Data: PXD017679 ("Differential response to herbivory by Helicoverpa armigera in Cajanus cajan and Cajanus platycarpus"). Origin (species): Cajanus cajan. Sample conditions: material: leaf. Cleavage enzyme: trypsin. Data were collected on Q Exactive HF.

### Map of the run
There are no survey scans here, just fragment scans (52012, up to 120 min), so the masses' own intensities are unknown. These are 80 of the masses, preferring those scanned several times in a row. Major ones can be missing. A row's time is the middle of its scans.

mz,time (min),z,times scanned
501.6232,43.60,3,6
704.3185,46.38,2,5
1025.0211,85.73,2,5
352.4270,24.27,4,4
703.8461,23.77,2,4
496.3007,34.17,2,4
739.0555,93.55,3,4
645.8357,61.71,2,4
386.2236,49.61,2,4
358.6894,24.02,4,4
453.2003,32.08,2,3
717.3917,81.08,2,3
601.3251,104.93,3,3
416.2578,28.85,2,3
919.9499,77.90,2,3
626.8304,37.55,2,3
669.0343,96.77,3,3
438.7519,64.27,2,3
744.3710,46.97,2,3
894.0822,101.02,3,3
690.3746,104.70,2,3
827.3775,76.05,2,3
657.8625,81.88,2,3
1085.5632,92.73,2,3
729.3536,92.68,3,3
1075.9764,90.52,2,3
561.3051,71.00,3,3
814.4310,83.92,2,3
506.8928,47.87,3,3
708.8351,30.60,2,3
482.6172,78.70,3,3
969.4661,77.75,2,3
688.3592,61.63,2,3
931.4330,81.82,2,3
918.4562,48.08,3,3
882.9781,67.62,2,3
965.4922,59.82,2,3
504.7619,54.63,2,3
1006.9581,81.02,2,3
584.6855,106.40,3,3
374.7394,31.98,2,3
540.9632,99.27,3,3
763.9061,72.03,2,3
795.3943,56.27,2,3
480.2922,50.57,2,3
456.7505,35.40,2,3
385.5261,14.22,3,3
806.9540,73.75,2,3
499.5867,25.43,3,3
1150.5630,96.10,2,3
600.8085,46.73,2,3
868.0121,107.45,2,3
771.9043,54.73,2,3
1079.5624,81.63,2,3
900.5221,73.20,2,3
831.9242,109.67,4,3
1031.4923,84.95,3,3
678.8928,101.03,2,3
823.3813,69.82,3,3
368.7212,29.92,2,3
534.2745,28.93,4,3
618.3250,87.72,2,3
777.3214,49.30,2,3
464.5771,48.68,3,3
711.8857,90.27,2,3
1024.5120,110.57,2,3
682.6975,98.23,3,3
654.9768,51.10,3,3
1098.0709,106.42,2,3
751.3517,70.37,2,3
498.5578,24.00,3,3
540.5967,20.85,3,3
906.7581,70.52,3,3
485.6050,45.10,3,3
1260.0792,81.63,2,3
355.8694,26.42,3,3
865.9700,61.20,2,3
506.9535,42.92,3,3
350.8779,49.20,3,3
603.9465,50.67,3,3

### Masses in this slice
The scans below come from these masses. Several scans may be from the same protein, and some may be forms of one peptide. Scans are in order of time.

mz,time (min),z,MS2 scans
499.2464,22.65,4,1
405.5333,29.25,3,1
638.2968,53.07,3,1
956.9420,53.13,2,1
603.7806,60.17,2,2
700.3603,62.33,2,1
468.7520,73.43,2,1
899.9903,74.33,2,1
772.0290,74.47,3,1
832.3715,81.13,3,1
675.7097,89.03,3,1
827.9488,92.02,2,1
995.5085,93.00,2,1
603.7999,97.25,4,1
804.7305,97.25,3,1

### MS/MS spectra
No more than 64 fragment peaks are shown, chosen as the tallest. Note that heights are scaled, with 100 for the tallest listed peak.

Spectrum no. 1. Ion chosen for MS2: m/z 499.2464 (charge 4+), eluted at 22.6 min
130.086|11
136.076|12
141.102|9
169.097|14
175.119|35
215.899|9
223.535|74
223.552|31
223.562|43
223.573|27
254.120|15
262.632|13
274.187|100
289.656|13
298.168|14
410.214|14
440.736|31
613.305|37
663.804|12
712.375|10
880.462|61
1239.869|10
Proposed sequence: KGSHNVSSTSEPAVHSDVR - 0.90
Protein: Clustered mitochondria protein homolog (KK1_029102, A0A151S327)
Fragment annotation:
* 175.119 = y1
* 274.187 = y2
* 613.305 = y5
* 712.375 = y6
* 880.462 = y8
* 440.736 = y8++
* 410.214 = b4
* 262.632 = b5++
* 169.097 = b2-NH3
* 254.120 = b5-NH3++

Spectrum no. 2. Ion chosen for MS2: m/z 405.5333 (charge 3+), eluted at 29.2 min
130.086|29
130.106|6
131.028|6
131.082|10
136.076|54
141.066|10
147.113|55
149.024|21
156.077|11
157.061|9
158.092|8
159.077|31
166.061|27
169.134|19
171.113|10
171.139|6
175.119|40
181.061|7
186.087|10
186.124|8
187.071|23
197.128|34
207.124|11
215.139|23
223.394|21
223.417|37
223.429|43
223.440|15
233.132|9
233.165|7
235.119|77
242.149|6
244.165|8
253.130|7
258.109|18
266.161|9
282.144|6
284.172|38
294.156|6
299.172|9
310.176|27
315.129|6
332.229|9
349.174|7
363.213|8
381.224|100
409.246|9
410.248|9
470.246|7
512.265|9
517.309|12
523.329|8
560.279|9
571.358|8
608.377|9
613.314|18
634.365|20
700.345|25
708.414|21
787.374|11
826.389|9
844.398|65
Proposed sequence: AGEIGSSTMPHK - 0.99
Protein: Adenylosuccinate lyase (KK1_029605, A0A151S1K5)
Fragment annotation:
* 147.113 = y1
* 284.172 = y2
* 381.224 = y3
* 512.265 = y4
* 613.314 = y5
* 700.345 = y6
* 787.374 = y7
* 844.398 = y8
* 258.109 = b3
* 130.086 = y1-NH3
* 266.161 = y2-H2O
* 363.213 = y3-H2O
* 826.389 = y8-H2O

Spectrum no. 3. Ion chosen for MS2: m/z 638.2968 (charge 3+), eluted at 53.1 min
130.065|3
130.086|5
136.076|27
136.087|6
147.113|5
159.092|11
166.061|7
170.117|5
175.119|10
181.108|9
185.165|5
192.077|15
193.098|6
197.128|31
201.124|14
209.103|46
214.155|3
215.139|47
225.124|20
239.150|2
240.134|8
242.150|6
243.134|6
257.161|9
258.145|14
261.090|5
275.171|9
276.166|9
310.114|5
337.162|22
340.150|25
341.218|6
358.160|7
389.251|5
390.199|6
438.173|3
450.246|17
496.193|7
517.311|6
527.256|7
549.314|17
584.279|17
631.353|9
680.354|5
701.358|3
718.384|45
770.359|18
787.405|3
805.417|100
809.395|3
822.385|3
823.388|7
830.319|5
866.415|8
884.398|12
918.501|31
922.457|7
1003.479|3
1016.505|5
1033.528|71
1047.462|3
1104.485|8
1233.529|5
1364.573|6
Proposed sequence: AHQLVMEGYNWGHDQK - 0.99
Protein: a variant or close relative of Serine/threonine-protein phosphatase (KK1_010913, A0A151TX68)
Fragment annotation:
* 147.113 = y1
* 275.171 = y2
* 390.199 = y3
* 527.256 = y4
* 584.279 = y5
* 770.359 = y6
* 884.398 = y7
* 1047.462 = y8
* 1104.485 = y9
* 1233.529 = y10
* 1364.573 = y11
* 209.103 = b2
* 337.162 = b3
* 450.246 = b4
* 549.314 = b5
* 680.354 = b6
* 809.395 = b7
* 866.415 = b8
* 130.086 = y1-NH3
* 257.161 = y2-H2O
* 258.145 = y2-NH3
* 181.108 = a2
* 310.114 = internal GHD
* 341.218 = internal QLV
* 438.173 = internal GHDQ
* 496.193 = internal WGHD
* 136.076 = imm(Y)
* 159.092 = imm(W)

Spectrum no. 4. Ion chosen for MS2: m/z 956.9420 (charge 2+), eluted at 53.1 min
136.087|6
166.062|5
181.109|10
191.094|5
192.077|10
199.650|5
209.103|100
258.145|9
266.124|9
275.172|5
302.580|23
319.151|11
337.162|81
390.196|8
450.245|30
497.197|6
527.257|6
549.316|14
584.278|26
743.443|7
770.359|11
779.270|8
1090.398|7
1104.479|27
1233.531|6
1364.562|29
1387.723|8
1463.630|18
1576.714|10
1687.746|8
The same neutral mass as scan 3, at another charge and at about the same time. The peaks in common include scan 3's y2, y3, y4, y5, y6, y9, y10 and y11.
Proposed sequence: AHQLVMEGYNWGHDQK - 0.99
Protein: a variant or close relative of Serine/threonine-protein phosphatase (KK1_010913, A0A151TX68)
Fragment annotation:
* 275.172 = y2
* 390.196 = y3
* 527.257 = y4
* 584.278 = y5
* 770.359 = y6
* 1104.479 = y9
* 1233.531 = y10
* 1364.562 = y11
* 1463.630 = y12
* 1576.714 = y13
* 209.103 = b2
* 337.162 = b3
* 450.245 = b4
* 549.316 = b5
* 258.145 = y2-NH3
* 1687.746 = y14-NH3
* 191.094 = b2-H2O
* 319.151 = b3-H2O
* 181.109 = a2
* 266.124 = internal HQ

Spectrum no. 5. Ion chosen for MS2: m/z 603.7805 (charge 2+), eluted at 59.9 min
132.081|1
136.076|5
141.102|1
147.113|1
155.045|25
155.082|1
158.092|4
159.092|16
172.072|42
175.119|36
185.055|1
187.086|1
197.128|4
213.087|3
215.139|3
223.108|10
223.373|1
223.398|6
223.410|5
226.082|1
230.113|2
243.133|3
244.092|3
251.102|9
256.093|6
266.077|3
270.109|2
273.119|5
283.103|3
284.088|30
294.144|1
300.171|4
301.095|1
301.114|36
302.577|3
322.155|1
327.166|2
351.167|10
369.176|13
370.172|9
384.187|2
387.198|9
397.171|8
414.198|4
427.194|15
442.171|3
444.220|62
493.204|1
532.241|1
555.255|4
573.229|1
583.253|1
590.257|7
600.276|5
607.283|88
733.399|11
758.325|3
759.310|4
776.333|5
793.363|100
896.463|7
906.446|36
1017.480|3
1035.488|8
Proposed sequence: GNELWYGPDR - 0.99
Protein: Chlorophyll a-b binding protein, chloroplastic (KK1_014255, A0A151SVK6)
Fragment annotation:
* 175.119 = y1
* 387.198 = y3
* 444.220 = y4
* 607.283 = y5
* 793.363 = y6
* 906.446 = y7
* 1035.488 = y8
* 172.072 = b2
* 301.114 = b3
* 414.198 = b4
* 600.276 = b5
* 158.092 = y1-NH3
* 370.172 = y3-NH3
* 427.194 = y4-NH3
* 590.257 = y5-NH3
* 776.333 = y6-NH3
* 1017.480 = y8-H2O
* 155.045 = b2-NH3
* 283.103 = b3-H2O
* 284.088 = b3-NH3
* 397.171 = b4-NH3
* 583.253 = b5-NH3
* 273.119 = a3
* 155.082 = internal GP
* 213.087 = internal PD
* 215.139 = internal EL-CO
* 226.082 = internal NE-H2O
* 243.133 = internal EL
* 244.092 = internal NE
* 270.109 = internal GPD
* 300.171 = internal LW
* 136.076 = imm(Y)
* 159.092 = imm(W)

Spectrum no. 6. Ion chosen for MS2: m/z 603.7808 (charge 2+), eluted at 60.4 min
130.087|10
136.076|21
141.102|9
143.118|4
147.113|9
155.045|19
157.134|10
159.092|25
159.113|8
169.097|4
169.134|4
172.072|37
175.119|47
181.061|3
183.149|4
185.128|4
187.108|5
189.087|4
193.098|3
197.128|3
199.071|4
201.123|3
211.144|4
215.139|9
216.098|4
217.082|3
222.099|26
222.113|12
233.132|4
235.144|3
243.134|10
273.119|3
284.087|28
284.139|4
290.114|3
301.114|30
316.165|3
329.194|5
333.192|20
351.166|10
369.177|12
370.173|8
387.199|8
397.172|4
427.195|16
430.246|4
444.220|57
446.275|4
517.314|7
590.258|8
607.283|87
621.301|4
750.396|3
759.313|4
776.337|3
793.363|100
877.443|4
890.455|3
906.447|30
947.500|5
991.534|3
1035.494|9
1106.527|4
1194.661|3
The same precursor as scan 5. The peaks in common include that scan's b3, y1, y3, y4, y5, y6, y7 and y8.
Proposed sequence: GNELWYGPDR - 0.99
Protein: Chlorophyll a-b binding protein, chloroplastic (KK1_014255, A0A151SVK6)
Fragment annotation:
* 175.119 = y1
* 387.199 = y3
* 444.220 = y4
* 607.283 = y5
* 793.363 = y6
* 906.447 = y7
* 1035.494 = y8
* 172.072 = b2
* 301.114 = b3
* 370.173 = y3-NH3
* 427.195 = y4-NH3
* 590.258 = y5-NH3
* 776.337 = y6-NH3
* 155.045 = b2-NH3
* 284.087 = b3-NH3
* 397.172 = b4-NH3
* 273.119 = a3
* 215.139 = internal EL-CO
* 243.134 = internal EL
* 136.076 = imm(Y)
* 159.092 = imm(W)

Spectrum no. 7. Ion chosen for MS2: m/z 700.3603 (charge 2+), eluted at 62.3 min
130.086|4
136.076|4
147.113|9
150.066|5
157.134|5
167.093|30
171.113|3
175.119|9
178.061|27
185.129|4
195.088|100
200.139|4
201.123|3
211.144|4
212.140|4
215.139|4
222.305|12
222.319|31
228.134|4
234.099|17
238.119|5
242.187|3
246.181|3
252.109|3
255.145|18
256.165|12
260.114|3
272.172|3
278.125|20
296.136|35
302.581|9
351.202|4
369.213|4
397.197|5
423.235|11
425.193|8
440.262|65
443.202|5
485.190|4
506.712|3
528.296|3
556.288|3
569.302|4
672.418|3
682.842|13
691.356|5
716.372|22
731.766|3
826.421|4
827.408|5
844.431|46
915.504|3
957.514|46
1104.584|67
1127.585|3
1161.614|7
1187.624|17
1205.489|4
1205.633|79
Proposed sequence: GHTFIQFEPAPR - 0.99
Protein: Serine/threonine-protein phosphatase (KK1_010913, A0A151TX68)
Fragment annotation:
* 175.119 = y1
* 272.172 = y2
* 440.262 = y4
* 569.302 = y5
* 716.372 = y6
* 844.431 = y7
* 957.514 = y8
* 1104.584 = y9
* 1205.633 = y10
* 195.088 = b2
* 296.136 = b3
* 443.202 = b4
* 556.288 = b5
* 255.145 = y2-NH3
* 423.235 = y4-NH3
* 826.421 = y7-H2O
* 827.408 = y7-NH3
* 1187.624 = y10-H2O
* 278.125 = b3-H2O
* 425.193 = b4-H2O
* 167.093 = a2
* 528.296 = a5
* 691.356 = precursor-H2O++

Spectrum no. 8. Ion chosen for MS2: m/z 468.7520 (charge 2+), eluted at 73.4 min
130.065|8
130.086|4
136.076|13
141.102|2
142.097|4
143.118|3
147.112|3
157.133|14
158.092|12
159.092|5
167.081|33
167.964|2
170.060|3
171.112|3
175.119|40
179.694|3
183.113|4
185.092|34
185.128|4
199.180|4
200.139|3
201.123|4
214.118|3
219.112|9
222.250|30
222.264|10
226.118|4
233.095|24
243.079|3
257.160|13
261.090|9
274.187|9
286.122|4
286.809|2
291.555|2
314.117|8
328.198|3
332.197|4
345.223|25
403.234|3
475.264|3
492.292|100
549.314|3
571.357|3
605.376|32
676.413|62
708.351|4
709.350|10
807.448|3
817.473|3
Proposed sequence: EMAIFAVR - 0.99
Protein: Adenylosuccinate lyase (KK1_029605, A0A151S1K5)
Fragment annotation:
* 175.119 = y1
* 274.187 = y2
* 345.223 = y3
* 492.292 = y4
* 605.376 = y5
* 676.413 = y6
* 807.448 = y7
* 261.090 = b2
* 158.092 = y1-NH3
* 257.160 = y2-NH3
* 328.198 = y3-NH3
* 475.264 = y4-NH3
* 243.079 = b2-H2O
* 314.117 = b3-H2O
* 233.095 = a2
* 143.118 = internal AV-CO
* 157.133 = internal AI-CO
* 171.112 = internal AV
* 185.128 = internal AI
* 219.112 = internal FA
* 332.197 = internal AIF
* 403.234 = internal AIFA

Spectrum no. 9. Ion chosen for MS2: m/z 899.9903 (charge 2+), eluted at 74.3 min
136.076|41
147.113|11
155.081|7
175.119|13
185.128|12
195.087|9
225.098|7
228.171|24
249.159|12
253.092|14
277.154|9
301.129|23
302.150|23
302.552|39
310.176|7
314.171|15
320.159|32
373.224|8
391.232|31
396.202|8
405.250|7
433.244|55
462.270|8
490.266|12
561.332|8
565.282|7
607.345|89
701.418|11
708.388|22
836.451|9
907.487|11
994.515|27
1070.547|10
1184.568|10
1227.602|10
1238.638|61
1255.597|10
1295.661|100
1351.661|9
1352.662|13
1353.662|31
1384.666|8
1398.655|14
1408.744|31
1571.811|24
Proposed sequence: VKYLGPFSAQTPSYLK - 0.99
Protein: Chlorophyll a-b binding protein, chloroplastic (KK1_014255, A0A151SVK6)
Fragment annotation:
* 147.113 = y1
* 607.345 = y5
* 708.388 = y6
* 836.451 = y7
* 907.487 = y8
* 994.515 = y9
* 1238.638 = y11
* 1295.661 = y12
* 1408.744 = y13
* 1571.811 = y14
* 228.171 = b2
* 391.232 = b3
* 561.332 = b5
* 405.250 = y3-H2O
* 373.224 = b3-H2O
* 155.081 = internal GP
* 249.159 = internal YL-CO
* 277.154 = internal YL
* 302.150 = internal GPF
* 462.270 = internal KYLG
* 136.076 = imm(Y)

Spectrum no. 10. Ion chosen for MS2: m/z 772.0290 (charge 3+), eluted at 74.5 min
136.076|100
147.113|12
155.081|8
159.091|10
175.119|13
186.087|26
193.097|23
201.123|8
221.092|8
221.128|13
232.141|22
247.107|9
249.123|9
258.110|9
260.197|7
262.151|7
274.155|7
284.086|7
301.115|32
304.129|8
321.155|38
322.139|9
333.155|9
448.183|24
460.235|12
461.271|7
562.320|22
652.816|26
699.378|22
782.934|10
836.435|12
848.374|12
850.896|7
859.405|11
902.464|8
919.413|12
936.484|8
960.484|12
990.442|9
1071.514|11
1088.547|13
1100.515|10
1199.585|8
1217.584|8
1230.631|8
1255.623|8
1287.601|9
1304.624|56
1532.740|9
Proposed sequence: GAGYTFGQDISEQFNHTNSLK - 0.99
Protein: Serine/threonine-protein phosphatase (KK1_010913, A0A151TX68)
Fragment annotation:
* 147.113 = y1
* 260.197 = y2
* 461.271 = y4
* 562.320 = y5
* 699.378 = y6
* 960.484 = y8
* 1088.547 = y9
* 1217.584 = y10
* 1304.624 = y11
* 652.816 = y11++
* 1532.740 = y13
* 859.405 = y15++
* 186.087 = b3
* 1071.514 = y9-NH3
* 1199.585 = y10-H2O
* 1287.601 = y11-NH3
* 850.896 = y15-NH3++
* 193.097 = internal GY-CO
* 201.123 = internal IS
* 221.092 = internal GY
* 221.128 = internal TF-CO
* 249.123 = internal TF
* 258.110 = internal EQ
* 301.115 = internal GQD
* 304.129 = internal GYT-H2O
* 322.139 = internal GYT
* 333.155 = internal FGQ
* 448.183 = internal FGQD
* 136.076 = imm(Y)

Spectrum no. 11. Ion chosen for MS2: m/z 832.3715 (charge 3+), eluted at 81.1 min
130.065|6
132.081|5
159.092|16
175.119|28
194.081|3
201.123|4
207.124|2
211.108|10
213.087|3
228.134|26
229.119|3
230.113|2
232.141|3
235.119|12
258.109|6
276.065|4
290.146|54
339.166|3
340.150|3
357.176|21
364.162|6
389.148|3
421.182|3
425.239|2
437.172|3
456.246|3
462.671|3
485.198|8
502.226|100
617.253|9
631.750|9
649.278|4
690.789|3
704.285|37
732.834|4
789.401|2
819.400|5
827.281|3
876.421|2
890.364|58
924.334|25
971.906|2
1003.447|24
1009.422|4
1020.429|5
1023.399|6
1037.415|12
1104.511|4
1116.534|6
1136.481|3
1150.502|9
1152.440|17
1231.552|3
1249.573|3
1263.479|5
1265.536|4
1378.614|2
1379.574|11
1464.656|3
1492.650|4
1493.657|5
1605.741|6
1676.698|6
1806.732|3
Proposed sequence: VQEVPHEGPMC[+57.0215]DLLWSDPDDR - 0.99
Protein: Serine/threonine-protein phosphatase (KK1_010913, A0A151TX68)
Fragment annotation:
* 175.119 = y1
* 290.146 = y2
* 502.226 = y4
* 617.253 = y5
* 704.285 = y6
* 890.364 = y7
* 1003.447 = y8
* 1116.534 = y9
* 1231.552 = y10
* 1676.698 = y14
* 971.906 = y16++
* 1020.429 = y17++
* 228.134 = b2
* 357.176 = b3
* 456.246 = b4
* 819.400 = b7
* 876.421 = b8
* 1104.511 = b10
* 1379.574 = b12
* 1492.650 = b13
* 1605.741 = b14
* 485.198 = y4-NH3
* 437.172 = y7-NH3++
* 211.108 = b2-NH3
* 339.166 = b3-H2O
* 340.150 = b3-NH3
* 1464.656 = a13
* 201.123 = internal EV-CO
* 207.124 = internal PH-CO
* 213.087 = internal DP
* 229.119 = internal EV
* 230.113 = internal QE-CO
* 235.119 = internal PH
* 258.109 = internal QE
* 276.065 = internal C[+57.0215]D
* 364.162 = internal PHE
* 389.148 = internal C[+57.0215]DL
* 421.182 = internal PHEG
* 649.278 = internal PHEGPM
* 159.092 = imm(W)
* 1493.657 = b13 M+1

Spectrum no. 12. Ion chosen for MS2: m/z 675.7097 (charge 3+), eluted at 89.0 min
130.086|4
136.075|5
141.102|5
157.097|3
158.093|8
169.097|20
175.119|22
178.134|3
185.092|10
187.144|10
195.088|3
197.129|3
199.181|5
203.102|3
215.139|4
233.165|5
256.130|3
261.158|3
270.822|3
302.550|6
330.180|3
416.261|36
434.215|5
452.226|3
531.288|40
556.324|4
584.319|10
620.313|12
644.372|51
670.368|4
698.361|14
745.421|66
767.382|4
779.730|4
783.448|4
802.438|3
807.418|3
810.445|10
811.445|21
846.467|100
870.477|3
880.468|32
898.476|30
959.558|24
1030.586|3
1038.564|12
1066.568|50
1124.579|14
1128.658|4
Proposed sequence: IFSVHGGLSPAITTLDQIR - 0.99
Protein: a variant or close relative of Serine/threonine-protein phosphatase (KK1_010913, A0A151TX68)
Fragment annotation:
* 175.119 = y1
* 416.261 = y3
* 531.288 = y4
* 644.372 = y5
* 745.421 = y6
* 846.467 = y7
* 959.558 = y8
* 1030.586 = y9
* 261.158 = b2
* 584.319 = b5
* 698.361 = b7
* 811.445 = b8
* 898.476 = b9
* 1066.568 = b11
* 158.093 = y1-NH3
* 330.180 = b3-H2O
* 880.468 = b9-H2O
* 233.165 = a2
* 556.324 = a5
* 670.368 = a7
* 783.448 = a8
* 870.477 = a9
* 141.102 = internal PA-CO
* 157.097 = internal SP-CO
* 169.097 = internal PA
* 185.092 = internal SP
* 187.144 = internal IT-CO
* 195.088 = internal HG
* 197.129 = internal IT-H2O
* 203.102 = internal TT
* 215.139 = internal IT
* 256.130 = internal SPA

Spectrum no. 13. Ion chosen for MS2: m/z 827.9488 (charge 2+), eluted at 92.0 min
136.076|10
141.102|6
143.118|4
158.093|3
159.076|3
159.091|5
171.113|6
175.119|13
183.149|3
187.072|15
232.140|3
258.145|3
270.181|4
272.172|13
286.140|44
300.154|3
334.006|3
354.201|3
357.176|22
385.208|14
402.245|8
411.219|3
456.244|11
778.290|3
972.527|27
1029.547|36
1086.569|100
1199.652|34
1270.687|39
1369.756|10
Proposed sequence: IGDLGLAIAMQQPTAR - 0.80
Protein: non-specific serine/threonine protein kinase (KK1_011244, A0A151TY66), if the peptide is right
Fragment annotation:
* 175.119 = y1
* 1086.569 = y10
* 1199.652 = y11
* 1369.756 = y13
* 171.113 = b2
* 286.140 = b3
* 456.244 = b5
* 158.093 = y1-NH3
* 143.118 = a2
* 258.145 = a3

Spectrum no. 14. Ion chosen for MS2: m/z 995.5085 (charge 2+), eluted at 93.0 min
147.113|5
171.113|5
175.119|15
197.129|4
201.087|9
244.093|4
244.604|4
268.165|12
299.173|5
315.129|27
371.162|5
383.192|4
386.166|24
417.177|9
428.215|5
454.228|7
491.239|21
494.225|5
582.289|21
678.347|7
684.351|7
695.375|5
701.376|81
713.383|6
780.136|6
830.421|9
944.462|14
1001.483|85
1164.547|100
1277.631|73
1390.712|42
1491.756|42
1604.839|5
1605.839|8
Proposed sequence: AENALTLLYGNEPIGMQR - 0.99
Protein: Clustered mitochondria protein homolog (KK1_029102, A0A151S327)
Fragment annotation:
* 175.119 = y1
* 491.239 = y4
* 701.376 = y6
* 830.421 = y7
* 944.462 = y8
* 1001.483 = y9
* 1164.547 = y10
* 1277.631 = y11
* 1390.712 = y12
* 1491.756 = y13
* 1604.839 = y14
* 201.087 = b2
* 315.129 = b3
* 386.166 = b4
* 713.383 = b7
* 684.351 = y6-NH3
* 582.289 = b6-H2O
* 695.375 = b7-H2O
* 171.113 = internal IG
* 244.093 = internal EN
* 268.165 = internal PIG
* 299.173 = internal NAL
* 428.215 = internal ENAL
* 454.228 = internal NEPI
* 1605.839 = y14 M+1

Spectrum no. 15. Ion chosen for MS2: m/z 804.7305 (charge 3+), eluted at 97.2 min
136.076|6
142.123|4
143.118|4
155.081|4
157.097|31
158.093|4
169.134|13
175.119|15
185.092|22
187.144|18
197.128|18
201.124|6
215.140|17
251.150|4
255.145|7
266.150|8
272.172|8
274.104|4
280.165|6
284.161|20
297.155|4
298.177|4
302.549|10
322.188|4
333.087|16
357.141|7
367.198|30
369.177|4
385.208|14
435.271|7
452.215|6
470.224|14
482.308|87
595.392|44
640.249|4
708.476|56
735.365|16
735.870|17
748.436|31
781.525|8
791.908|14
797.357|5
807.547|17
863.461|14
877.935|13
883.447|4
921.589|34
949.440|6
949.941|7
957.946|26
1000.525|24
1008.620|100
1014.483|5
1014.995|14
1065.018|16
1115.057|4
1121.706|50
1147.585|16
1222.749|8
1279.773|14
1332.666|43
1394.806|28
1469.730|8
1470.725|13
Proposed sequence: SPVTIC[+57.0215]GDIHGQFHDLAELFR - 0.99
Protein: Serine/threonine-protein phosphatase (KK1_010913, A0A151TX68)
Fragment annotation:
* 175.119 = y1
* 322.188 = y2
* 435.271 = y3
* 748.436 = y6
* 863.461 = y7
* 1000.525 = y8
* 1147.585 = y9
* 1332.666 = y11
* 1469.730 = y12
* 735.365 = y12++
* 791.908 = y13++
* 877.935 = y15++
* 957.946 = y16++
* 1014.483 = y17++
* 1065.018 = y18++
* 185.092 = b2
* 284.161 = b3
* 385.208 = b4
* 158.093 = y1-NH3
* 949.440 = y16-NH3++
* 266.150 = b3-H2O
* 367.198 = b4-H2O
* 157.097 = a2
* 280.165 = internal PVT-H2O
* 298.177 = internal PVT
* 333.087 = internal C[+57.0215]GD
* 735.870 = y12++ M+1
* 949.941 = y16-NH3++ M+1
* 1470.725 = y12 M+1
Likely co-fragmented peptide: LTDGTLSNVLLPLPR, charge 2, m/z 804.97; its peaks: b2 215.140, y2 272.172, y4 482.308, y5 595.392, y6 708.476, y7 807.547, y8 921.589, y9 1008.620, y10 1121.706, y11 1222.749, y12 1279.773, y13 1394.806

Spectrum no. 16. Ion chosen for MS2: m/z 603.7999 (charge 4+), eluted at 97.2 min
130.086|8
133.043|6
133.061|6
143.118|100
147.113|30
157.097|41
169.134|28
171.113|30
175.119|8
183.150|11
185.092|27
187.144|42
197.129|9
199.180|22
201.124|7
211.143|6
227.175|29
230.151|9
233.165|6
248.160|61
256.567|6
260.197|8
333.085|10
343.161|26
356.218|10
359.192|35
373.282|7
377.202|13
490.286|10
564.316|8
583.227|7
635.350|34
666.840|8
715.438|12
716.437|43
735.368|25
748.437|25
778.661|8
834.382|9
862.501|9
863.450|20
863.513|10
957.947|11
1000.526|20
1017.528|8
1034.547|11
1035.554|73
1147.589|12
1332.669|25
The same neutral mass as scan 15, in a different charge state and at about the same time. The peaks in common include scan 15's y1, y6, y7, y8, y9, y11, y12++ and y16++.
Proposed sequence: SPVTIC[+57.0215]GDIHGQFHDLAELFR - 0.99
Protein: Serine/threonine-protein phosphatase (KK1_010913, A0A151TX68)
Fragment annotation:
* 175.119 = y1
* 564.316 = y4
* 635.350 = y5
* 748.437 = y6
* 863.450 = y7
* 1000.526 = y8
* 1147.589 = y9
* 1332.669 = y11
* 666.840 = y11++
* 735.368 = y12++
* 957.947 = y16++
* 185.092 = b2
* 157.097 = a2
* 333.085 = internal C[+57.0215]GD
* 133.043 = imm(C(cam))

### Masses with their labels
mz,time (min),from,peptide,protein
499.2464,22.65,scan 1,KGSHNVSSTSEPAVHSDVR,Clustered mitochondria protein homolog (A0A151S327)
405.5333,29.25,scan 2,AGEIGSSTMPHK,Adenylosuccinate lyase (A0A151S1K5)
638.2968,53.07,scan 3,AHQLVMEGYNWGHDQK,a variant or close relative of Serine/threonine-protein phosphatase (A0A151TX68)
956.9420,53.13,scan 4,AHQLVMEGYNWGHDQK,a variant or close relative of Serine/threonine-protein phosphatase (A0A151TX68)
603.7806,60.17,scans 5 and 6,GNELWYGPDR,"Chlorophyll a-b binding protein, chloroplastic (A0A151SVK6)"
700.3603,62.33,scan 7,GHTFIQFEPAPR,Serine/threonine-protein phosphatase (A0A151TX68)
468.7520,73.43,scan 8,EMAIFAVR,Adenylosuccinate lyase (A0A151S1K5)
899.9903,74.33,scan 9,VKYLGPFSAQTPSYLK,"Chlorophyll a-b binding protein, chloroplastic (A0A151SVK6)"
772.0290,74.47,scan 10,GAGYTFGQDISEQFNHTNSLK,Serine/threonine-protein phosphatase (A0A151TX68)
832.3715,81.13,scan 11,VQEVPHEGPMC[+57.0215]DLLWSDPDDR,Serine/threonine-protein phosphatase (A0A151TX68)
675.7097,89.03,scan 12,IFSVHGGLSPAITTLDQIR,a variant or close relative of Serine/threonine-protein phosphatase (A0A151TX68)
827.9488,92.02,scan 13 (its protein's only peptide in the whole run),IGDLGLAIAMQQPTAR (uncertain),"non-specific serine/threonine protein kinase (A0A151TY66), if the peptide is right (rests on one peptide)"
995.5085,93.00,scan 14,AENALTLLYGNEPIGMQR,Clustered mitochondria protein homolog (A0A151S327)
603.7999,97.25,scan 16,SPVTIC[+57.0215]GDIHGQFHDLAELFR,Serine/threonine-protein phosphatase (A0A151TX68)
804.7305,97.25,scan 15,SPVTIC[+57.0215]GDIHGQFHDLAELFR,Serine/threonine-protein phosphatase (A0A151TX68)

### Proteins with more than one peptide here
- Scans 1 and 14: 2 peptides of Clustered mitochondria protein homolog (KK1_029102, A0A151S327). These scans cover residues 12-30 and 367-384 of its 1408 residues.
- Scans 2 and 8: 2 peptides of Adenylosuccinate lyase (KK1_029605, A0A151S1K5). These scans cover residues 191-198 and 298-309 of its 474 residues.
- Scans 3, 4, 7, 10, 11, 12, 15 and 16: 6 peptides of Serine/threonine-protein phosphatase (KK1_010913, A0A151TX68) or of its close relatives.
- Scans 5, 6 and 9: 2 peptides of Chlorophyll a-b binding protein, chloroplastic (KK1_014255, A0A151SVK6). These scans cover residues 47-72 of its 241 residues.